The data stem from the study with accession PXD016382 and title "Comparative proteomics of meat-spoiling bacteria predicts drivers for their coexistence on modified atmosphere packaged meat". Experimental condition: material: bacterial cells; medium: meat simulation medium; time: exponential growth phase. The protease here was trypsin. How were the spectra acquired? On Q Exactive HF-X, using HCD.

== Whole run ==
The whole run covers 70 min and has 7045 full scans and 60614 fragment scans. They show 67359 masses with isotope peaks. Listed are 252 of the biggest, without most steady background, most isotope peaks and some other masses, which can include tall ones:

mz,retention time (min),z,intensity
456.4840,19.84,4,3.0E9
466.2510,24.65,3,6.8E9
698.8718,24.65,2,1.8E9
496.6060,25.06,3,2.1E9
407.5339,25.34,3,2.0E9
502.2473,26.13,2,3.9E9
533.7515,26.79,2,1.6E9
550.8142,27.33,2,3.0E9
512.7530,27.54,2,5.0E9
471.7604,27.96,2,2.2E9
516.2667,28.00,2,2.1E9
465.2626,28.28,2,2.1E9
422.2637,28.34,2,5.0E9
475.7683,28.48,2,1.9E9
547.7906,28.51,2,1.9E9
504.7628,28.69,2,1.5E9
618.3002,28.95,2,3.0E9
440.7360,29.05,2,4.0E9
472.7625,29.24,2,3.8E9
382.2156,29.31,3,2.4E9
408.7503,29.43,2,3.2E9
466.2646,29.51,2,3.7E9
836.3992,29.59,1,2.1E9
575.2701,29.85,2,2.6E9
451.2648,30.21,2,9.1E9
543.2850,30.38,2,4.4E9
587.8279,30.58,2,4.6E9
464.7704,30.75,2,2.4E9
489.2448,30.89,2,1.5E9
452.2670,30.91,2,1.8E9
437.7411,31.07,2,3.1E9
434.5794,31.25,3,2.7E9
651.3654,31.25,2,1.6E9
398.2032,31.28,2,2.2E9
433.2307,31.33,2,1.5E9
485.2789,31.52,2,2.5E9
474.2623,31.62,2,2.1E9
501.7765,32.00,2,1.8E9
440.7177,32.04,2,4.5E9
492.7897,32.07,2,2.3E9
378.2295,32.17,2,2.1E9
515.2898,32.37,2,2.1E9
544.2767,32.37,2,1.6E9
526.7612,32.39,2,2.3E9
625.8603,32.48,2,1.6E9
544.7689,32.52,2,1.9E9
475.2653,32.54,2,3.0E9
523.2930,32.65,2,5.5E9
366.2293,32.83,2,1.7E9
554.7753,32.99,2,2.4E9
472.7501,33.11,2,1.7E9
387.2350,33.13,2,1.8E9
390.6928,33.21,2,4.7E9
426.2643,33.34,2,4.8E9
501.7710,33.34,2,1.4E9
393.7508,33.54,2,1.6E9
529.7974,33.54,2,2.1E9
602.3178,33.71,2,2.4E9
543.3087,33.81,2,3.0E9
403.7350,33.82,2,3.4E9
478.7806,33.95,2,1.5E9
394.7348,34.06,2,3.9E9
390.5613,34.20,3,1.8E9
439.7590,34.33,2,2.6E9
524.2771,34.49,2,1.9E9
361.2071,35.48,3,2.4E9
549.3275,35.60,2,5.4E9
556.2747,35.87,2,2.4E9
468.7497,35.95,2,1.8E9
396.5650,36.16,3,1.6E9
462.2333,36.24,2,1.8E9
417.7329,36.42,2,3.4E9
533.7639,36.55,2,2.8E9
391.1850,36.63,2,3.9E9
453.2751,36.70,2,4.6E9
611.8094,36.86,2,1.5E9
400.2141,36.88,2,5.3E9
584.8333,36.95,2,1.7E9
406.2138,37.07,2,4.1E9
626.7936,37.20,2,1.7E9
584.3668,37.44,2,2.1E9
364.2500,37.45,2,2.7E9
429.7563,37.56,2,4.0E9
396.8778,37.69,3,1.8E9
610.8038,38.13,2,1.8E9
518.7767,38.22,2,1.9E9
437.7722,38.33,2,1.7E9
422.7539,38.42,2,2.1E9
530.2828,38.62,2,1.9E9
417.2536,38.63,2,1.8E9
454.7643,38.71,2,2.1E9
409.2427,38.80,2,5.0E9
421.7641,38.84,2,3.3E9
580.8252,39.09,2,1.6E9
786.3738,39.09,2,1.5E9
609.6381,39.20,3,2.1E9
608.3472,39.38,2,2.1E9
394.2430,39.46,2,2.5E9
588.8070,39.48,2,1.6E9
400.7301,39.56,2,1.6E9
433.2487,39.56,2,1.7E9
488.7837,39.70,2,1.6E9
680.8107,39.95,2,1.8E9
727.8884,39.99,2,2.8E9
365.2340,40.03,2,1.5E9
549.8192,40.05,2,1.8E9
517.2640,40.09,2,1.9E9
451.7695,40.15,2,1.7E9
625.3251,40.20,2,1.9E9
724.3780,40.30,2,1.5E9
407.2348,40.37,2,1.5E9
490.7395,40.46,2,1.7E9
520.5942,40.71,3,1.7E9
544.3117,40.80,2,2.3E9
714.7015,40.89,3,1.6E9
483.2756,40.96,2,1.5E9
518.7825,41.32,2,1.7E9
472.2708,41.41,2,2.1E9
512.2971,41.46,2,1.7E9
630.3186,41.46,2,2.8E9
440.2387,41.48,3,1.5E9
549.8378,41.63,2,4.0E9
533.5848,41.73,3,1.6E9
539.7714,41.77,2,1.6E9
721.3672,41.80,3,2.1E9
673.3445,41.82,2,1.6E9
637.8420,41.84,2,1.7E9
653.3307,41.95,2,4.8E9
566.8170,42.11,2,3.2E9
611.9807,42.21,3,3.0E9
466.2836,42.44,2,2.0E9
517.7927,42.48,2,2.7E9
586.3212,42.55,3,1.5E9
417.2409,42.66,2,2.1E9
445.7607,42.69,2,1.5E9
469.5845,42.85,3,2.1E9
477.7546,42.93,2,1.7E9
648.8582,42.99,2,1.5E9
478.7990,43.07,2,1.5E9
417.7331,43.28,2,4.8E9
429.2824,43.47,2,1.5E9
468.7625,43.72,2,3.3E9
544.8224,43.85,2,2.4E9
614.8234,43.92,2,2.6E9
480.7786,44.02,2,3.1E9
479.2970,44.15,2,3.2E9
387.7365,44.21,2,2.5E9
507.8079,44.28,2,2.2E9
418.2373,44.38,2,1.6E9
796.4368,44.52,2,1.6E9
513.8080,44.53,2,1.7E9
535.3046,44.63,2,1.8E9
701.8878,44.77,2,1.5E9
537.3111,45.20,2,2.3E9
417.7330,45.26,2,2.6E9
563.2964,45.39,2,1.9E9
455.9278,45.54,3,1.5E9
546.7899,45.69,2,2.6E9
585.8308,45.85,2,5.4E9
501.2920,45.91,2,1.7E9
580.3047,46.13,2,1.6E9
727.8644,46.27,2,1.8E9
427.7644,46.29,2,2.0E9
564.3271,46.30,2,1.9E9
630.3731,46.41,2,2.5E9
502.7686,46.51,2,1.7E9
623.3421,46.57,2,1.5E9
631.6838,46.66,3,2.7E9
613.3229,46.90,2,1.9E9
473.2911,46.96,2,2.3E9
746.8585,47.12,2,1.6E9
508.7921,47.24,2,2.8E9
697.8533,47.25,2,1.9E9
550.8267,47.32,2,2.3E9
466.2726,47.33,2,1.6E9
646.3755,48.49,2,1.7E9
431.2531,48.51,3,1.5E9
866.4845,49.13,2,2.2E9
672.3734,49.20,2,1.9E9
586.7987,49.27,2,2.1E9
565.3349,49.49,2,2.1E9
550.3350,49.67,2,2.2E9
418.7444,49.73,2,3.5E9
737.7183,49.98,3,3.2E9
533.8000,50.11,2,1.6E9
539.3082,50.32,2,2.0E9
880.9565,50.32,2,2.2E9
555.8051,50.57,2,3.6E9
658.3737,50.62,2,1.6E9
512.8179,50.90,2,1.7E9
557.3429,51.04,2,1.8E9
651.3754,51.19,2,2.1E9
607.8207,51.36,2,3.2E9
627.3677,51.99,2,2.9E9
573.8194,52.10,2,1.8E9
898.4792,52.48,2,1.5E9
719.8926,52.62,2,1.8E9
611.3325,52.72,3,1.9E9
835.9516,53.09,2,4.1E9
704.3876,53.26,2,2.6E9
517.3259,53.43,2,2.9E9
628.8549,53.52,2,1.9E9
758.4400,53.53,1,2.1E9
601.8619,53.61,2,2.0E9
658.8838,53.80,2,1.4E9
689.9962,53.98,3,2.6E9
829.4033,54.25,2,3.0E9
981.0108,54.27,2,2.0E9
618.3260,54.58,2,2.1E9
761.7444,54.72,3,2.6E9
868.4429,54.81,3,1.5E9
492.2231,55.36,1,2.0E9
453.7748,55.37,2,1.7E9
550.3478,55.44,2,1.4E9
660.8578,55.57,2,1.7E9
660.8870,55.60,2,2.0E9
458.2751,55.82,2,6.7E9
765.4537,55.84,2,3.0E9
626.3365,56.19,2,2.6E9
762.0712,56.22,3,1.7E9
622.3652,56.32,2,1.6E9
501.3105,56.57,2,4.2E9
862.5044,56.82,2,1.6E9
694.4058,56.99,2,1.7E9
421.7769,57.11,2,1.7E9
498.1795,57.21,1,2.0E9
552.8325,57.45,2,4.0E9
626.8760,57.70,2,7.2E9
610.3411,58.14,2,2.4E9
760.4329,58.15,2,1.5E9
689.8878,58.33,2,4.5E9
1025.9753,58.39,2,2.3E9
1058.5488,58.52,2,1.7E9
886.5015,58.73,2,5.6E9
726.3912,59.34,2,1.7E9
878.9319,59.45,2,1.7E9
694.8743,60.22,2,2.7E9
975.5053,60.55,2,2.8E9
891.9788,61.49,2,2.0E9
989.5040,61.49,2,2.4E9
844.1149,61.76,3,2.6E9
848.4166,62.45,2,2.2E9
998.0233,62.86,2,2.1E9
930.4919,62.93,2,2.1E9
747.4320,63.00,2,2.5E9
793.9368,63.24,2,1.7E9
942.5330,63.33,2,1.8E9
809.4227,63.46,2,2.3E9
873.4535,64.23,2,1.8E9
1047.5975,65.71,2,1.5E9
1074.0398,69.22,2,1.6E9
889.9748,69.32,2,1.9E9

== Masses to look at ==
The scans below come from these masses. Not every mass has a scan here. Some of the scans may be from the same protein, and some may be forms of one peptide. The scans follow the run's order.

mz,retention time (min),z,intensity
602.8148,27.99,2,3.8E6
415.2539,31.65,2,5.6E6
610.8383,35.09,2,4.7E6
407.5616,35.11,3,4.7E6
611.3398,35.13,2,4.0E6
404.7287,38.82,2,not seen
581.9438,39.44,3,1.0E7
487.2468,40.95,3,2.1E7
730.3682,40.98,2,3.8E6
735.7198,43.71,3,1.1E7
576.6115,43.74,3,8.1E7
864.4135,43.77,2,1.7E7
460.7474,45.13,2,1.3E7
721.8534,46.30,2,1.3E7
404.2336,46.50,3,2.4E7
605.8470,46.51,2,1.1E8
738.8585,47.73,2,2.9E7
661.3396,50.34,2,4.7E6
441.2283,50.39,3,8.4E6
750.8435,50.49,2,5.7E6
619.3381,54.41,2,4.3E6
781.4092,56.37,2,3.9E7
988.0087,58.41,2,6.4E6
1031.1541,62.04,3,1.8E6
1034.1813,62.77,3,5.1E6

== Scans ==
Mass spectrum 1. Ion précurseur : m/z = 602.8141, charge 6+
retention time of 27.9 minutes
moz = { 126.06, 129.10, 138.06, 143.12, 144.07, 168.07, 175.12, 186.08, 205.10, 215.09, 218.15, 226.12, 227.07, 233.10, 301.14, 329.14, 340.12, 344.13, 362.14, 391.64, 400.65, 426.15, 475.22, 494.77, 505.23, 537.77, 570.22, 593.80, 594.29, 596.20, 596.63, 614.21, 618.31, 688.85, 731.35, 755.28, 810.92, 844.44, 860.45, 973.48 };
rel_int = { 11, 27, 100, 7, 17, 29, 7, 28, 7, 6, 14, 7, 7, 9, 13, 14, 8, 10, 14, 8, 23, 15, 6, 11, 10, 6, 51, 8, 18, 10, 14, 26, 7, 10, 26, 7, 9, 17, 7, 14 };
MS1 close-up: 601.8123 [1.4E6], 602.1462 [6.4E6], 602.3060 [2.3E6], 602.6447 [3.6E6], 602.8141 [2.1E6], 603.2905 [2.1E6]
Sequence: no reliable match

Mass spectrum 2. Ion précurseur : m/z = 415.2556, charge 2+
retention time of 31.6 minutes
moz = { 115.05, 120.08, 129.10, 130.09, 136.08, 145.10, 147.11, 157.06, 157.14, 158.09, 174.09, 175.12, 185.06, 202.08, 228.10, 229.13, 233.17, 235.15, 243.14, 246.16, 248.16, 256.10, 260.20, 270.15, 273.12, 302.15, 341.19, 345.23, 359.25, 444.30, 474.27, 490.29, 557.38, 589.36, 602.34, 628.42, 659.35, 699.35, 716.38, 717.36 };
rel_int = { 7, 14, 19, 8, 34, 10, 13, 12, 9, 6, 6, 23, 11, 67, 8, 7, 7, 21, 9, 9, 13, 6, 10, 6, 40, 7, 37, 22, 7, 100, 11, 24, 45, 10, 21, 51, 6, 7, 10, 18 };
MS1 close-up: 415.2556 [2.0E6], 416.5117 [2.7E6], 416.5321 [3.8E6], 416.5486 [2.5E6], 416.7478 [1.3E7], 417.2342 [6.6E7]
Sequence: SNAIVVAR
Conf.: secure, 99%
Close rivals: nothing close
Protein: Bifunctional purine biosynthesis protein PurH (purH, A0ABM9UYG5)
Annotation: 158.09 [y1-NH3], 174.09 [a2], 175.12 [y1], 185.06 [b2-NH3], 202.08 [b2], 229.13 [y2-NH3], 246.16 [y2], 256.10 [b3-NH3], 273.12 [b3], 345.23 [y3], 444.30 [y4], 557.38 [y5], 628.42 [y6]

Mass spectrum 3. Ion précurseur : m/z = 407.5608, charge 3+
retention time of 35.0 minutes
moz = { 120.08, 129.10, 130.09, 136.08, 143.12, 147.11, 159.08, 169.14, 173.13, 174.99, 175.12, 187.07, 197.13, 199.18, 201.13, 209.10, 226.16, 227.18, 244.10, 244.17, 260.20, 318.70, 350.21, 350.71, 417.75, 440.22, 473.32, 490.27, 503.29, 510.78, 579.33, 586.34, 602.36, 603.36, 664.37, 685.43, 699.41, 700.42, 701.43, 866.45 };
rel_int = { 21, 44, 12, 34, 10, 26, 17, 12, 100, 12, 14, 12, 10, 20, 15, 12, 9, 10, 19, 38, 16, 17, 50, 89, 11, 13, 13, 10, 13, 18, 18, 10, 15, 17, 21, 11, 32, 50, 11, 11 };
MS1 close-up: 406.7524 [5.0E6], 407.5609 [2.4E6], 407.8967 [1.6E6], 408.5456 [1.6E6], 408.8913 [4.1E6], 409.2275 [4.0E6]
Sequence: SLDAGIYKEPK
Conf.: secure, 99%
Close rivals: nothing close
Protein: Glycerophosphodiester phosphodiesterase (KIJ12_03525, A0A9Q3XV56)
Annotation: 129.10 [y1-H2O], 130.09 [y1-NH3], 136.08 [imm Y], 147.11 [y1], 173.13 [a2], 201.13 [b2], 226.16 [y2-H2O], 244.10 [int(DAG)], 244.17 [y2], 417.75 [y7++], 510.78 [y9++], 664.37 [y5]

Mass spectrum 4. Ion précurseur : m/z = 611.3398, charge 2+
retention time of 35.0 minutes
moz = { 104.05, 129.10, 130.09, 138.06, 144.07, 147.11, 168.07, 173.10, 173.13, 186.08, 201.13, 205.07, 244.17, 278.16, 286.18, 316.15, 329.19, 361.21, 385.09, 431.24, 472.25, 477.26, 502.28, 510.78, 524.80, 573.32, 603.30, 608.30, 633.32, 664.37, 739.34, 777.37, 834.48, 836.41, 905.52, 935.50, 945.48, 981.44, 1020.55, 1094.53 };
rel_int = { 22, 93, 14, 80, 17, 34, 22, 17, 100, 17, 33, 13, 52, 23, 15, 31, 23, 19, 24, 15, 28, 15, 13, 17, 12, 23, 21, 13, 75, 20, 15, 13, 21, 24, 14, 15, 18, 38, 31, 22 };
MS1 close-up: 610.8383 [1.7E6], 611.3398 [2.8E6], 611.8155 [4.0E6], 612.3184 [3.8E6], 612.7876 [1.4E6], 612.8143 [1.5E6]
Sequence: SLDAGIYKEPK at M+1
Conf.: secure, 99%
Close rivals: nothing close
Protein: Glycerophosphodiester phosphodiesterase (KIJ12_03525, A0A9Q3XV56)
Annotation: 129.10 [y1-H2O], 130.09 [y1-NH3], 147.11 [y1], 173.13 [a2], 201.13 [b2], 244.17 [y2], 316.15 [b3], 510.78 [y9++], 664.37 [y5], 834.48 [y7], 905.52 [y8], 1020.55 [y9]

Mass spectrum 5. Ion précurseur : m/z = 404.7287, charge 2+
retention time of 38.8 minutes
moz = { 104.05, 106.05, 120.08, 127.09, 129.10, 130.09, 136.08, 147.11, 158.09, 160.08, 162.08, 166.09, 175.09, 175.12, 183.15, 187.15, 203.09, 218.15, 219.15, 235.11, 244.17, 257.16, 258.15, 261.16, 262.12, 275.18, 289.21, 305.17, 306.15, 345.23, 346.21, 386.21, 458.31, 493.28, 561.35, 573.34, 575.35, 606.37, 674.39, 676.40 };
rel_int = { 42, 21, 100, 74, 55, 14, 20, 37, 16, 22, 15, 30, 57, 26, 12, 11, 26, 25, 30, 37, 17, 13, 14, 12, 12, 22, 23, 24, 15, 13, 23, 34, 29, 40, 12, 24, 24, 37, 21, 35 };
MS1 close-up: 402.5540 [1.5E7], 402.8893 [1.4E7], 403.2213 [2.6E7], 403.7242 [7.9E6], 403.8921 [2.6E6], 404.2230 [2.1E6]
Sequence: AMIFAQK
Conf.: secure, 99%
Close rivals: nothing close
Protein: Bifunctional purine biosynthesis protein PurH (purH, A0ABM9UYG5)
Annotation: 104.05 [imm M], 120.08 [imm F], 129.10 [y1-H2O], 130.09 [y1-NH3], 147.11 [y1], 175.09 [a2], 203.09 [b2], 257.16 [y2-H2O], 258.15 [y2-NH3], 275.18 [y2], 346.21 [y3], 493.28 [y4], 606.37 [y5]
Probably co-isolated: MTDLGIR/2 at m/z 403.22, with 175.12 [y1], 345.23 [y3], 458.31 [y4], 573.34 [y5], 674.39 [y6]

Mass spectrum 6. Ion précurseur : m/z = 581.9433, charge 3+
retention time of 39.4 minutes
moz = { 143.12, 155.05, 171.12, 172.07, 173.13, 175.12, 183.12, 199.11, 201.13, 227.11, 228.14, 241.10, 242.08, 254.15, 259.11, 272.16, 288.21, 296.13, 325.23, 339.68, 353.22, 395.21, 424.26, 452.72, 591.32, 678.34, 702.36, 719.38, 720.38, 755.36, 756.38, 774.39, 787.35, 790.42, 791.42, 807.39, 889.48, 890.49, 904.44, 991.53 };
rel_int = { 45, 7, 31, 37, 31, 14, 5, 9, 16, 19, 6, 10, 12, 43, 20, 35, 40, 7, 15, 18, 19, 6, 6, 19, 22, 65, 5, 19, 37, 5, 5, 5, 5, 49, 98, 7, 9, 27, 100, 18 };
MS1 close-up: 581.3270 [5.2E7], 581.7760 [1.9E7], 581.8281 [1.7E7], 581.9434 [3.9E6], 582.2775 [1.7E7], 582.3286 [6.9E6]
Sequence: VAGETYFM[Oxidation]NQHGFAR
Conf.: uncertain, 60%
Close rivals: something else [uncertain, 40%]
Protein: Aldose 1-epimerase family protein (C122C_1214, A0A9Q3SYF7), if the peptide is right
Annotation: 143.12 [a2], 171.12 [b2], 175.12 [y1], 228.14 [b3], 787.35 [y13++]

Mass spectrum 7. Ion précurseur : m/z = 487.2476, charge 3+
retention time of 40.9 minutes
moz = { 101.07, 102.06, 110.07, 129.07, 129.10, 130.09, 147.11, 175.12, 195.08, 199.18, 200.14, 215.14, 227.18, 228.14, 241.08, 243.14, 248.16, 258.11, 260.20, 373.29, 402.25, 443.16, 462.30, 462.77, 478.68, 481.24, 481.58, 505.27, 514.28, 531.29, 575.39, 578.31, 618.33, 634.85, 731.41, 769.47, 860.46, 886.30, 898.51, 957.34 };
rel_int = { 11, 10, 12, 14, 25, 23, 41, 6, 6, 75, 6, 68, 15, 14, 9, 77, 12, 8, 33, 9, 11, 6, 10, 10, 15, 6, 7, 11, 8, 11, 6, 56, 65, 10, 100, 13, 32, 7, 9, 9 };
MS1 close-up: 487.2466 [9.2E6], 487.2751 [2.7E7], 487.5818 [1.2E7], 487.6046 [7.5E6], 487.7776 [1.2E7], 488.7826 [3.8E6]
Sequence: QEDYHDDAIILK
Conf.: probable, 90%
Close rivals: nothing close
Protein: Aldose 1-epimerase family protein (C122C_1214, A0A9Q3SYF7)
Annotation: 101.07 [a1], 110.07 [imm H], 129.10 [y1-H2O], 130.09 [y1-NH3], 147.11 [y1], 241.08 [b2-NH3], 258.11 [b2], 260.20 [y2], 373.29 [y3], 443.16 [b7-H2O++], 462.77 [y8++], 478.68 [b8-H2O++], 481.24 [precursor-H2O+++], 481.58 [precursor-NH3+++], 886.30 [b7-NH3], 957.34 [b8-NH3]

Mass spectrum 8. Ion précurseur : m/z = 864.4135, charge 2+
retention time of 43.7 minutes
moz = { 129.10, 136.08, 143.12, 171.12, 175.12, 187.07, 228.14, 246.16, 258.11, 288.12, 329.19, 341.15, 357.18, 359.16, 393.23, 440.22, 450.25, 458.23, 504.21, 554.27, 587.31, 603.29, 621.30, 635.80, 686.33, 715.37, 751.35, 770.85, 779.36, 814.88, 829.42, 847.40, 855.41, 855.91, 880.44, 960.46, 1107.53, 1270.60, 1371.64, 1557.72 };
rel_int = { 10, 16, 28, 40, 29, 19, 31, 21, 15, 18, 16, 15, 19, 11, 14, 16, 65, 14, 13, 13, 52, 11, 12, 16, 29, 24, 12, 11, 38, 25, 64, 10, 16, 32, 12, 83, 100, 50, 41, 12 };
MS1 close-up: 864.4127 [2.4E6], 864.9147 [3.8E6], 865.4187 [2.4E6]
Sequence: VAGETYFMNQHGFAR
Conf.: secure, 99%
Close rivals: nothing close
Protein: Aldose 1-epimerase family protein (C122C_1214, A0A9Q3SYF7)
Annotation: 136.08 [imm Y], 143.12 [a2], 171.12 [b2], 175.12 [y1], 187.07 [int(GE)], 228.14 [b3], 246.16 [y2], 258.11 [int(AGE)], 288.12 [int(GET)], 329.19 [a4], 357.18 [b4], 359.16 [int(AGET)], 393.23 [y3], 440.22 [b5-H2O], 450.25 [y4], 458.23 [b5], 554.27 [y9++], 587.31 [y5], 603.29 [b6-H2O], 621.30 [b6], 635.80 [y10++], 686.33 [y11++], 715.37 [y6], 770.85 [y13-NH3++], 779.36 [y13++], 814.88 [y14++], 829.42 [y7], 855.41 [precursor-H2O++], 855.91 [precursor-NH3++], 960.46 [y8], 1107.53 [y9], 1270.60 [y10], 1371.64 [y11], 1557.72 [y13]

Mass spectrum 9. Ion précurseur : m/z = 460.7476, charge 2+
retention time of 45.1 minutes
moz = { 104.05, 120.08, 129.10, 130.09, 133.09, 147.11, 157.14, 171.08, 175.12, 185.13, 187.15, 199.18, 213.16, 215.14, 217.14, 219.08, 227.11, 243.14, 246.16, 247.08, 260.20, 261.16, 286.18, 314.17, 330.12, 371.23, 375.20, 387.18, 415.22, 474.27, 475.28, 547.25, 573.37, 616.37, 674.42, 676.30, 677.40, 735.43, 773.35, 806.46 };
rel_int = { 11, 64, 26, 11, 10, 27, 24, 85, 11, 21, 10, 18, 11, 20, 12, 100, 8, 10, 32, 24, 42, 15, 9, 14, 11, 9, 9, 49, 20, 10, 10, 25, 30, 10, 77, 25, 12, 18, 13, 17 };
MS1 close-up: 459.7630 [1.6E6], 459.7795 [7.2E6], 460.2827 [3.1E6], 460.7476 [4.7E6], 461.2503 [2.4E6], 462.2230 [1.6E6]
Sequence: DMTLAEIK
Conf.: probable, 95%
Close rivals: nothing close
Protein: Glycerophosphodiester phosphodiesterase (KIJ12_03525, A0A9Q3XV56)
Annotation: 104.05 [imm M], 129.10 [y1-H2O], 130.09 [y1-NH3], 147.11 [y1], 219.08 [a2], 247.08 [b2], 260.20 [y2], 286.18 [int(TLA)], 314.17 [int(LAE)], 330.12 [b3-H2O], 371.23 [y3-H2O], 415.22 [int(TLAE)], 573.37 [y5], 674.42 [y6]

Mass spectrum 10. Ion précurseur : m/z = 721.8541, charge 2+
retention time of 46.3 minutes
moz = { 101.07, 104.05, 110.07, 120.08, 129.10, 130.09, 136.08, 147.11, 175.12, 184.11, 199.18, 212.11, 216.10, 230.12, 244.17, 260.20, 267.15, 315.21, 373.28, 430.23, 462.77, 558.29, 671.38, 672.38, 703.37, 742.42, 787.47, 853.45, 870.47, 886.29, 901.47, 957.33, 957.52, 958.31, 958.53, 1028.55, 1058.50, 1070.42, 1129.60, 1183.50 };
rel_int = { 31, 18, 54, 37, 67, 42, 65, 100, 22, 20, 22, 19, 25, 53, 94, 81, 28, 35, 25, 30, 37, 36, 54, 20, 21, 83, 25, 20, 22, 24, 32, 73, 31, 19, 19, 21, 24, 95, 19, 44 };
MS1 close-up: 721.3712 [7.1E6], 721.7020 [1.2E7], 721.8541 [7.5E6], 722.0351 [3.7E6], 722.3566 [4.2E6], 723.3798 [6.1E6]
Compared with scan 7, this peptide measures about 17.03 Da lighter. The peaks in common include scan 7's y1, y2, y3 and y8++.
Sequence: [Gln->pyro-Glu]-QEDYHDDAIILK
Conf.: secure, 99%
Close rivals: nothing close
Protein: Aldose 1-epimerase family protein (C122C_1214, A0A9Q3SYF7)
Annotation: 101.07 [imm Q], 110.07 [imm H], 129.10 [y1-H2O], 130.09 [y1-NH3], 136.08 [imm Y], 147.11 [y1], 260.20 [y2], 373.28 [y3], 462.77 [y8++], 787.47 [y7], 886.29 [b7], 957.33 [b8], 1070.42 [b9], 1183.50 [b10]
Probably co-isolated: AGTMTTVHAYTASQALQDAPK/3 at m/z 721.37, with 230.12 [b3], 244.17 [y2], 315.21 [y3], 430.23 [y4], 558.29 [y5], 671.38 [y6], 742.42 [y7], 957.52 [y9], 1028.55 [y10], 1129.60 [y11]

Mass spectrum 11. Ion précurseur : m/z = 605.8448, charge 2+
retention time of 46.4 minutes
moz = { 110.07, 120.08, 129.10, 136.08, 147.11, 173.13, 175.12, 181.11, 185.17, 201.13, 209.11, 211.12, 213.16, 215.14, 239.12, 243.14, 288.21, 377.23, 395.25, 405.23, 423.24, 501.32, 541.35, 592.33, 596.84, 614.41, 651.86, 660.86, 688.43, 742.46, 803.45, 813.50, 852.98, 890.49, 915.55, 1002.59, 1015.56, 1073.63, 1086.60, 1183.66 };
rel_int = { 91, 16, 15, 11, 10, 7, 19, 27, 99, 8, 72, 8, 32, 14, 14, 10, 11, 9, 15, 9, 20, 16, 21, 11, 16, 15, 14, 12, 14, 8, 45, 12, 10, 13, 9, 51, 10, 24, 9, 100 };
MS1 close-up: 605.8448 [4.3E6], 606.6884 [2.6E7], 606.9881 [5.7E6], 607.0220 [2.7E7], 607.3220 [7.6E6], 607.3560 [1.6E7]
Sequence: HASNLFPIVGR
Conf.: secure, 99%
Close rivals: nothing close
Protein: Aldose 1-epimerase family protein (C122C_1214, A0A9Q3SYF7)
Annotation: 110.07 [imm H], 120.08 [imm F], 175.12 [y1], 181.11 [a2], 209.11 [b2], 541.35 [y5], 596.84 [precursor-H2O++], 915.55 [y8], 1002.59 [y9], 1073.63 [y10]
Probably co-isolated: LVALTHPASDAQLNVIR/3 at m/z 606.69, with 213.16 [b2], 288.21 [y2], 501.32 [y4], 614.41 [y5], 742.46 [y6], 813.50 [y7], 1015.56 [y9], 1086.60 [y10], 1183.66 [y11]

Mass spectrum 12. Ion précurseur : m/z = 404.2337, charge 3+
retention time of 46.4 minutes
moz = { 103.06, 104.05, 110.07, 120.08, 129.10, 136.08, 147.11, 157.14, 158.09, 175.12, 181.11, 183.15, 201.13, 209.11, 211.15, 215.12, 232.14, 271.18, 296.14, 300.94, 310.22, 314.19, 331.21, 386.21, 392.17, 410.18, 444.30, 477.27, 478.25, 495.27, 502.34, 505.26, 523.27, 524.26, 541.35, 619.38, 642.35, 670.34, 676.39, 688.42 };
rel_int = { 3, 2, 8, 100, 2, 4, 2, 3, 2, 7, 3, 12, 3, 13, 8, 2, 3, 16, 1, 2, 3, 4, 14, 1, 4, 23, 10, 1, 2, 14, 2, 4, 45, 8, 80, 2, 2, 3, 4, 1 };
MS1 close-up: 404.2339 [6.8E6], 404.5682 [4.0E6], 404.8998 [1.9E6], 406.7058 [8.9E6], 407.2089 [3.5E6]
Same neutral mass as scan 11, at another charge and at about the same time. The peaks in common include that scan's b2, y1 and y5.
Sequence: HASNLFPIVGR
Conf.: secure, 99%
Close rivals: nothing close
Protein: Aldose 1-epimerase family protein (C122C_1214, A0A9Q3SYF7)
Annotation: 110.07 [imm H], 120.08 [imm F], 158.09 [y1-NH3], 175.12 [y1], 181.11 [a2], 183.15 [int(PI-CO)], 209.11 [b2], 211.15 [int(PI)], 215.12 [y2-NH3], 232.14 [y2], 271.18 [y5++], 296.14 [b3], 310.22 [int(PIV)], 314.19 [y3-NH3], 331.21 [y3], 386.21 [int(ASNL)], 392.17 [b4-H2O], 410.18 [b4], 444.30 [y4], 495.27 [a5], 505.26 [b5-H2O], 523.27 [b5], 541.35 [y5], 642.35 [a6], 670.34 [b6], 688.42 [y6]

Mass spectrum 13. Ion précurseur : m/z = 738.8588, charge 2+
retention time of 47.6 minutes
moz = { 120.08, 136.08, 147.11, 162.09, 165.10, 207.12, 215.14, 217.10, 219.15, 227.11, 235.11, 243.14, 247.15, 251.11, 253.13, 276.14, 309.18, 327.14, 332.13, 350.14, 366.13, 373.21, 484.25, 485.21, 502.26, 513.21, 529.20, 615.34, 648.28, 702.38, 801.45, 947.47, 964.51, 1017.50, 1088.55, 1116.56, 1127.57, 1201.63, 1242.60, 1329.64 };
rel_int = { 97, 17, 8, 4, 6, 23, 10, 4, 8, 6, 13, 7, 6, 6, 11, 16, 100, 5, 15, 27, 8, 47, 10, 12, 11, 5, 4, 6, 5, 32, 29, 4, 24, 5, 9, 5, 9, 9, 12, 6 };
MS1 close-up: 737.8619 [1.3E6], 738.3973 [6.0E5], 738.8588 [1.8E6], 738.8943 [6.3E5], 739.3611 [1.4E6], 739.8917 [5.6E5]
Sequence: FSDYYVSIEPEK
Conf.: secure, 99%
Close rivals: nothing close
Protein: Aldose 1-epimerase family protein (C122C_1214, A0A9Q3SYF7)
Annotation: 120.08 [imm F], 136.08 [imm Y], 147.11 [y1], 207.12 [a2], 215.14 [int(IE-CO)], 217.10 [b2-H2O], 227.11 [int(EP)], 235.11 [b2], 243.14 [int(IE)], 327.14 [int(YY)], 332.13 [b3-H2O], 350.14 [b3], 366.13 [int(SDY)], 373.21 [y3], 484.25 [y4-H2O], 485.21 [a4], 502.26 [y4], 513.21 [b4], 529.20 [int(SDYY)], 615.34 [y5], 702.38 [y6], 801.45 [y7], 947.47 [y8-NH3], 964.51 [y8], 1127.57 [y9], 1242.60 [y10], 1329.64 [y11]

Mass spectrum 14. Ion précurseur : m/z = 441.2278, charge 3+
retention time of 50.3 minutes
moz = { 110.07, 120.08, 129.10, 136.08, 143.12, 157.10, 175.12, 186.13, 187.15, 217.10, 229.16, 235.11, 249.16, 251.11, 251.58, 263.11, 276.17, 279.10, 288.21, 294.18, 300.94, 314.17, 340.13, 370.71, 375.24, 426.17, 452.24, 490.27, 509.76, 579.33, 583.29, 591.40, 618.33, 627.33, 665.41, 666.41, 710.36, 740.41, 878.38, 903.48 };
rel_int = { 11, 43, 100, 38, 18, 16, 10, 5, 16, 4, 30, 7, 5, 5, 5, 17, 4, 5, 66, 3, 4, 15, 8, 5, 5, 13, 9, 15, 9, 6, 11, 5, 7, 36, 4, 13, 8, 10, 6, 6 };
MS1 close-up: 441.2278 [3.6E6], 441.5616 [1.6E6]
Sequence: GVFDYIHSDIR
Conf.: secure, 99%
Close rivals: nothing close
Protein: Glycerophosphodiester phosphodiesterase (KIJ12_03525, A0A9Q3XV56)
Annotation: 110.07 [imm H], 120.08 [imm F], 129.10 [a2], 136.08 [imm Y], 157.10 [b2], 175.12 [y1], 235.11 [int(FD-CO)], 251.11 [int(DY-CO)], 263.11 [int(FD)], 279.10 [int(DY)], 288.21 [y2], 314.17 [y5++], 340.13 [int(HSD)], 370.71 [y6++], 426.17 [int(FDY)], 452.24 [y7++], 490.27 [y4], 509.76 [y8++], 583.29 [y9++], 627.33 [y5], 740.41 [y6], 903.48 [y7]

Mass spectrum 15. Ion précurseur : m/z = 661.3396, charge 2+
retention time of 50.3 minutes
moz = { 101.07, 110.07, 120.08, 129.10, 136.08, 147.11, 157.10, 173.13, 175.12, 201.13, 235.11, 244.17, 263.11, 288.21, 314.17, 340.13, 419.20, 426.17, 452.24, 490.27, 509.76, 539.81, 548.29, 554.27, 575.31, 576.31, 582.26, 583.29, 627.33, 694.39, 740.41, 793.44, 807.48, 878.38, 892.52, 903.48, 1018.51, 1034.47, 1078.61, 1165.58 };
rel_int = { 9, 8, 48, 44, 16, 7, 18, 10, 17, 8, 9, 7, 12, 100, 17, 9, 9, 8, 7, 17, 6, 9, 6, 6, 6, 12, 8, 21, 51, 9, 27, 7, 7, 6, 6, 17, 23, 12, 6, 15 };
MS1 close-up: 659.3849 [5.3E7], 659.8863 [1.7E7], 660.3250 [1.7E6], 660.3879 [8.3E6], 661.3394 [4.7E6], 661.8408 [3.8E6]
Same neutral mass as scan 14, in a different charge state and at about the same time. Shared peaks include that scan's y2, y4, y5, y6, y7, y7++, y8++ and y9++.
Sequence: GVFDYIHSDIR
Conf.: secure, 99%
Close rivals: nothing close
Protein: Glycerophosphodiester phosphodiesterase (KIJ12_03525, A0A9Q3XV56)
Annotation: 110.07 [imm H], 120.08 [imm F], 129.10 [a2], 136.08 [imm Y], 157.10 [b2], 175.12 [y1], 235.11 [int(FD-CO)], 263.11 [int(FD)], 288.21 [y2], 340.13 [int(HSD)], 419.20 [b4], 426.17 [int(FDY)], 452.24 [y7++], 490.27 [y4], 509.76 [y8++], 554.27 [a5], 582.26 [b5], 583.29 [y9++], 627.33 [y5], 740.41 [y6], 903.48 [y7], 1018.51 [y8], 1034.47 [b9], 1165.58 [y9]

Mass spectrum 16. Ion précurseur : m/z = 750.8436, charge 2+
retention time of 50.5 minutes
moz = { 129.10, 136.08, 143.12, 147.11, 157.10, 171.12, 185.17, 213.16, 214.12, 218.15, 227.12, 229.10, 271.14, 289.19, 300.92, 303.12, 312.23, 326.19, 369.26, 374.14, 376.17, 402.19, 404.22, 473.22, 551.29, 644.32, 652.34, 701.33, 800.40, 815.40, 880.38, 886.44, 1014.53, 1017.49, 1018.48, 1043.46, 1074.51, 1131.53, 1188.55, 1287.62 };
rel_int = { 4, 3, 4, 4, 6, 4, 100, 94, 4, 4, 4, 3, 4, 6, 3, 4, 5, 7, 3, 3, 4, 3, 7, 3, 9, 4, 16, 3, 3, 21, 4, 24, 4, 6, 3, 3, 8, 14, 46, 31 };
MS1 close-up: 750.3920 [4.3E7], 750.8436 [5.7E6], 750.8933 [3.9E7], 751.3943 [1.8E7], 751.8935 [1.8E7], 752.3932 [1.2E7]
Against scan 8, this peptide measures about 227.14 Da lighter. Shared peaks include scan 8's b2. Moved by the same mass: scan 8's y9 to 880.38 (y7 here), y10 to 1043.46 (y8 here).
Sequence: VAGETYFMNQHGF
Conf.: uncertain, 50%
Close rivals: something else [uncertain, 50%]
Protein: Aldose 1-epimerase family protein (C122C_1214, A0A9Q3SYF7), if the peptide is right
Annotation: 136.08 [imm Y], 143.12 [a2], 171.12 [b2], 880.38 [y7], 1043.46 [y8]

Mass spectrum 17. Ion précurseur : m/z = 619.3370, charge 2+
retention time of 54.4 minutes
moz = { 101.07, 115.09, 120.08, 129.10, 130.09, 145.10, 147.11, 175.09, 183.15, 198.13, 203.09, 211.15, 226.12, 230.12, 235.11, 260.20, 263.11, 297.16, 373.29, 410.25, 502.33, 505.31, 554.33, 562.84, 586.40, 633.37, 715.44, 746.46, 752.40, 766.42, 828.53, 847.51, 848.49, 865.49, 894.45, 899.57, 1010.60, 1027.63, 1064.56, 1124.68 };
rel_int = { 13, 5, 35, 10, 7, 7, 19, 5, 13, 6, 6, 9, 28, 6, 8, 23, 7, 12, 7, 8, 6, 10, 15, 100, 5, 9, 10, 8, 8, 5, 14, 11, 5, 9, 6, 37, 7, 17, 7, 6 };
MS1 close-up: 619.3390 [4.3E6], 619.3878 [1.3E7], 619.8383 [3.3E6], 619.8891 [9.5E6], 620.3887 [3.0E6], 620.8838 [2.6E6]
Sequence: FDQTLMLEIK
Conf.: secure, 99%
Close rivals: nothing close
Protein: Glycerophosphodiester phosphodiesterase (KIJ12_03525, A0A9Q3XV56)
Annotation: 101.07 [imm Q], 120.08 [imm F], 129.10 [y1-H2O], 130.09 [y1-NH3], 147.11 [y1], 235.11 [a2], 260.20 [y2], 263.11 [b2], 502.33 [y4], 633.37 [y5], 746.46 [y6], 847.51 [y7]
Probably co-isolated: IPQALENVILK/2 at m/z 619.39, with 211.15 [b2], 373.29 [y3], 410.25 [b4], 586.40 [y5], 715.44 [y6], 766.42 [b7], 828.53 [y7], 865.49 [b8], 899.57 [y8], 1027.63 [y9], 1124.68 [y10]

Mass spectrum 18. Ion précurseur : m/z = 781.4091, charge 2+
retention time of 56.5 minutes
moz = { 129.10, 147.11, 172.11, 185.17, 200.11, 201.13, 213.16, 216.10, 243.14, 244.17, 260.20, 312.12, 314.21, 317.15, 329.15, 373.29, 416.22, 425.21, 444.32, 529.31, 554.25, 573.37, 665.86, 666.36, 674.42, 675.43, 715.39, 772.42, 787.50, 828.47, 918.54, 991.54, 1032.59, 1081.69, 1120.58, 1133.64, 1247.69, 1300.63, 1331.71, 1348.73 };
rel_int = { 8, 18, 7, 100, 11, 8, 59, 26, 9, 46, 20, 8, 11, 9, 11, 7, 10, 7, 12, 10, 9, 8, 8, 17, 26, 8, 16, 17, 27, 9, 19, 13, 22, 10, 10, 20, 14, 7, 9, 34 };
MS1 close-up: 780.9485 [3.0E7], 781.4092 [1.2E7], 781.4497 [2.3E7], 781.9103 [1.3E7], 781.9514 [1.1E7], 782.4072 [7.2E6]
Sequence: QAELEYIWIGDPK
Conf.: secure, 99%
Close rivals: nothing close
Protein: Aldose 1-epimerase family protein (C122C_1214, A0A9Q3SYF7)
Annotation: 129.10 [y1-H2O], 147.11 [y1], 172.11 [a2], 200.11 [b2], 244.17 [y2], 312.12 [b3-NH3], 329.15 [b3], 416.22 [y4], 425.21 [b4-NH3], 529.31 [y5], 554.25 [b5-NH3], 715.39 [y6], 828.47 [y7], 991.54 [y8], 1120.58 [y9], 1300.63 [b11-H2O]

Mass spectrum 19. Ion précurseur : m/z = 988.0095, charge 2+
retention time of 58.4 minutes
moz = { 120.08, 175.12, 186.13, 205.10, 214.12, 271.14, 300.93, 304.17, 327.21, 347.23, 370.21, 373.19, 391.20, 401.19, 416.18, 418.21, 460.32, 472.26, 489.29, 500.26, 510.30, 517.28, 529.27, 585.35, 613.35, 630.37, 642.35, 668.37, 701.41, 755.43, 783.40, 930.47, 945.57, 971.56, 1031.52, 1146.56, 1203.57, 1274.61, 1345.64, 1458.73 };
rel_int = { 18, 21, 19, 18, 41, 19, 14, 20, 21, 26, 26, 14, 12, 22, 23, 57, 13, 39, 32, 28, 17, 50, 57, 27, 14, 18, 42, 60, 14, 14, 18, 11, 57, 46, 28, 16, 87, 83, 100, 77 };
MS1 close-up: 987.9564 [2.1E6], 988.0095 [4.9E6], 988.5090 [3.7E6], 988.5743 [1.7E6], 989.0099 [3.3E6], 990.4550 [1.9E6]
Sequence: FGVNVLAAGDTFN[Deamidated]GTYSLK
Conf.: secure, 99%
Close rivals: nothing close
Protein: Aldose 1-epimerase family protein (C122C_1214, A0A9Q3SYF7)
Annotation: 120.08 [imm F], 186.13 [int(VN-CO)], 205.10 [b2], 214.12 [int(VN)], 271.14 [int(GVN)], 304.17 [b3], 327.21 [int(NVL)], 347.23 [y3], 370.21 [int(GVNV)], 401.19 [b4-NH3], 418.21 [b4], 489.29 [a5], 500.26 [b5-NH3], 510.30 [y4], 517.28 [b5], 613.35 [b6-NH3], 630.37 [b6], 668.37 [y6], 701.41 [b7], 783.40 [y7], 930.47 [y8], 1031.52 [y9], 1146.56 [y10], 1203.57 [y11], 1274.61 [y12], 1345.64 [y13], 1458.73 [y14]

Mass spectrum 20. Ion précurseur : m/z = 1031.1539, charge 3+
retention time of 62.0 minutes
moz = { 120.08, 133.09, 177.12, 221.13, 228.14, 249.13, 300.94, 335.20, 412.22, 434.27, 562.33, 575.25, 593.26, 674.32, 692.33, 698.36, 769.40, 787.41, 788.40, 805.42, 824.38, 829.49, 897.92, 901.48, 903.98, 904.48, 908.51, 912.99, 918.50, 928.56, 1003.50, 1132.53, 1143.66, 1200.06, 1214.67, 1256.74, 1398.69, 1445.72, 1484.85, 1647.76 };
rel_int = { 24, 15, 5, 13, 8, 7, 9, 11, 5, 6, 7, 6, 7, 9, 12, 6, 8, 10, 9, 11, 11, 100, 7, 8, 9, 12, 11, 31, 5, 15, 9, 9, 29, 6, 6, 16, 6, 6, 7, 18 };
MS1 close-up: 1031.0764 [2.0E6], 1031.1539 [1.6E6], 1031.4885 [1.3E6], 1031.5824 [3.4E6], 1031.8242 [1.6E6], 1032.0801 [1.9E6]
Sequence: TGFSEAVLASDAFFPMDDSVAYAADHDIK at M+1
Conf.: probable, 90%
Close rivals: nothing close
Protein: Bifunctional purine biosynthesis protein PurH (purH, A0ABM9UYG5)
Annotation: 120.08 [imm F], 575.25 [b6-H2O], 593.26 [b6], 674.32 [b7-H2O], 692.33 [b7], 698.36 [y6], 769.40 [y7], 787.41 [b8-H2O], 805.42 [b8], 824.38 [y15++], 897.92 [y16++], 1003.50 [y9], 1200.06 [y22++], 1647.76 [y15]

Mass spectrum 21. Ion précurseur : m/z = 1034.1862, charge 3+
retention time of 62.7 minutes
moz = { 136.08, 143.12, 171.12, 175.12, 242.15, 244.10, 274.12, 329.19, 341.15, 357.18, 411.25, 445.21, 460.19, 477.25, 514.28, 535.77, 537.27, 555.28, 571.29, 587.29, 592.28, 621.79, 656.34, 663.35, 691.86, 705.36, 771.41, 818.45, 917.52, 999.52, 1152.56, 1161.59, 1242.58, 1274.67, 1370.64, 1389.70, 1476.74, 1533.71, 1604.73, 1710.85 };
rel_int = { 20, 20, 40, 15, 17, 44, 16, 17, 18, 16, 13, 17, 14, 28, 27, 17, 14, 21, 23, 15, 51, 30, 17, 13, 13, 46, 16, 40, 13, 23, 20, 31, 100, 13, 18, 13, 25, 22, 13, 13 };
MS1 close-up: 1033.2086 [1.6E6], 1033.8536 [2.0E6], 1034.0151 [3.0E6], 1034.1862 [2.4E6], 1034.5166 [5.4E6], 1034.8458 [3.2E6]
Sequence: AVAPENTLPAFEAALAYQPDMLEMDVHR at M+1
Conf.: probable, 90%
Close rivals: nothing close
Protein: Glycerophosphodiester phosphodiesterase (KIJ12_03525, A0A9Q3XV56)
Annotation: 136.08 [imm Y], 143.12 [a2], 171.12 [b2], 175.12 [y1], 242.15 [b3], 329.19 [int(NTL)], 341.15 [int(PEN)], 411.25 [y3], 445.21 [int(PAFE)], 555.28 [int(PENTL)], 587.29 [int(PAFEAA)], 621.79 [y10++], 1152.56 [y20++], 1242.58 [y10], 1370.64 [y11], 1533.71 [y12], 1604.73 [y13]

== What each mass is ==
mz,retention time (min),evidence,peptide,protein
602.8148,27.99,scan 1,unknown,-
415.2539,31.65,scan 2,SNAIVVAR,purH
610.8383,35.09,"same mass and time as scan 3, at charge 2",SLDAGIYKEPK,Glycerophosphodiester phosphodiesterase (A0A9Q3XV56)
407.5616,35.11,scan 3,SLDAGIYKEPK,Glycerophosphodiester phosphodiesterase (A0A9Q3XV56)
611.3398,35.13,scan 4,SLDAGIYKEPK at M+1,Glycerophosphodiester phosphodiesterase (A0A9Q3XV56)
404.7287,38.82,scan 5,AMIFAQK,purH
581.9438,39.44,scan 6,VAGETYFM[Oxidation]NQHGFAR (uncertain),"Aldose 1-epimerase family protein (A0A9Q3SYF7), if the peptide is right"
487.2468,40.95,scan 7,QEDYHDDAIILK,Aldose 1-epimerase family protein (A0A9Q3SYF7)
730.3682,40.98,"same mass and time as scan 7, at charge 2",QEDYHDDAIILK,Aldose 1-epimerase family protein (A0A9Q3SYF7)
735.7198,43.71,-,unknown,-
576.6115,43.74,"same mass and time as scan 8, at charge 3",VAGETYFMNQHGFAR,Aldose 1-epimerase family protein (A0A9Q3SYF7)
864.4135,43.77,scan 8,VAGETYFMNQHGFAR,Aldose 1-epimerase family protein (A0A9Q3SYF7)
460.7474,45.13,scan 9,DMTLAEIK,Glycerophosphodiester phosphodiesterase (A0A9Q3XV56)
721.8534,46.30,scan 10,[Gln->pyro-Glu]-QEDYHDDAIILK,Aldose 1-epimerase family protein (A0A9Q3SYF7)
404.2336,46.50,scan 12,HASNLFPIVGR,Aldose 1-epimerase family protein (A0A9Q3SYF7)
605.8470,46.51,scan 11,HASNLFPIVGR,Aldose 1-epimerase family protein (A0A9Q3SYF7)
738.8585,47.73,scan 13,FSDYYVSIEPEK,Aldose 1-epimerase family protein (A0A9Q3SYF7)
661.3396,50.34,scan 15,GVFDYIHSDIR,Glycerophosphodiester phosphodiesterase (A0A9Q3XV56)
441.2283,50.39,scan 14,GVFDYIHSDIR,Glycerophosphodiester phosphodiesterase (A0A9Q3XV56)
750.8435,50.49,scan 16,VAGETYFMNQHGF (uncertain),"Aldose 1-epimerase family protein (A0A9Q3SYF7), if the peptide is right"
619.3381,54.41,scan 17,FDQTLMLEIK,Glycerophosphodiester phosphodiesterase (A0A9Q3XV56)
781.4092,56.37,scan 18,QAELEYIWIGDPK,Aldose 1-epimerase family protein (A0A9Q3SYF7)
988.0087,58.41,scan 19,FGVNVLAAGDTFN[Deamidated]GTYSLK,Aldose 1-epimerase family protein (A0A9Q3SYF7)
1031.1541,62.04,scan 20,TGFSEAVLASDAFFPMDDSVAYAADHDIK at M+1,purH
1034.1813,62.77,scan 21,AVAPENTLPAFEAALAYQPDMLEMDVHR at M+1,Glycerophosphodiester phosphodiesterase (A0A9Q3XV56)

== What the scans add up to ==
- Scans 2, 5 and 20: 3 peptides of Bifunctional purine biosynthesis protein PurH (purH, A0ABM9UYG5). These scans cover residues 396-402, 409-416 and 445-473 of its 508 residues.
- Scans 3, 4, 9, 14, 15, 17 and 21: 5 peptides of Glycerophosphodiester phosphodiesterase (KIJ12_03525, A0A9Q3XV56). These scans cover residues 15-42, 68-86, 107-116 and 182-192 of its 251 residues.
- Scans 7, 8, 10, 11, 12, 13, 18 and 19: 6 peptides of Aldose 1-epimerase family protein (C122C_1214, A0A9Q3SYF7). These scans cover residues 27-39, 44-54, 62-76, 156-167, 197-208 and 272-290 of its 292 residues. Scans 6 and 16 may belong here too.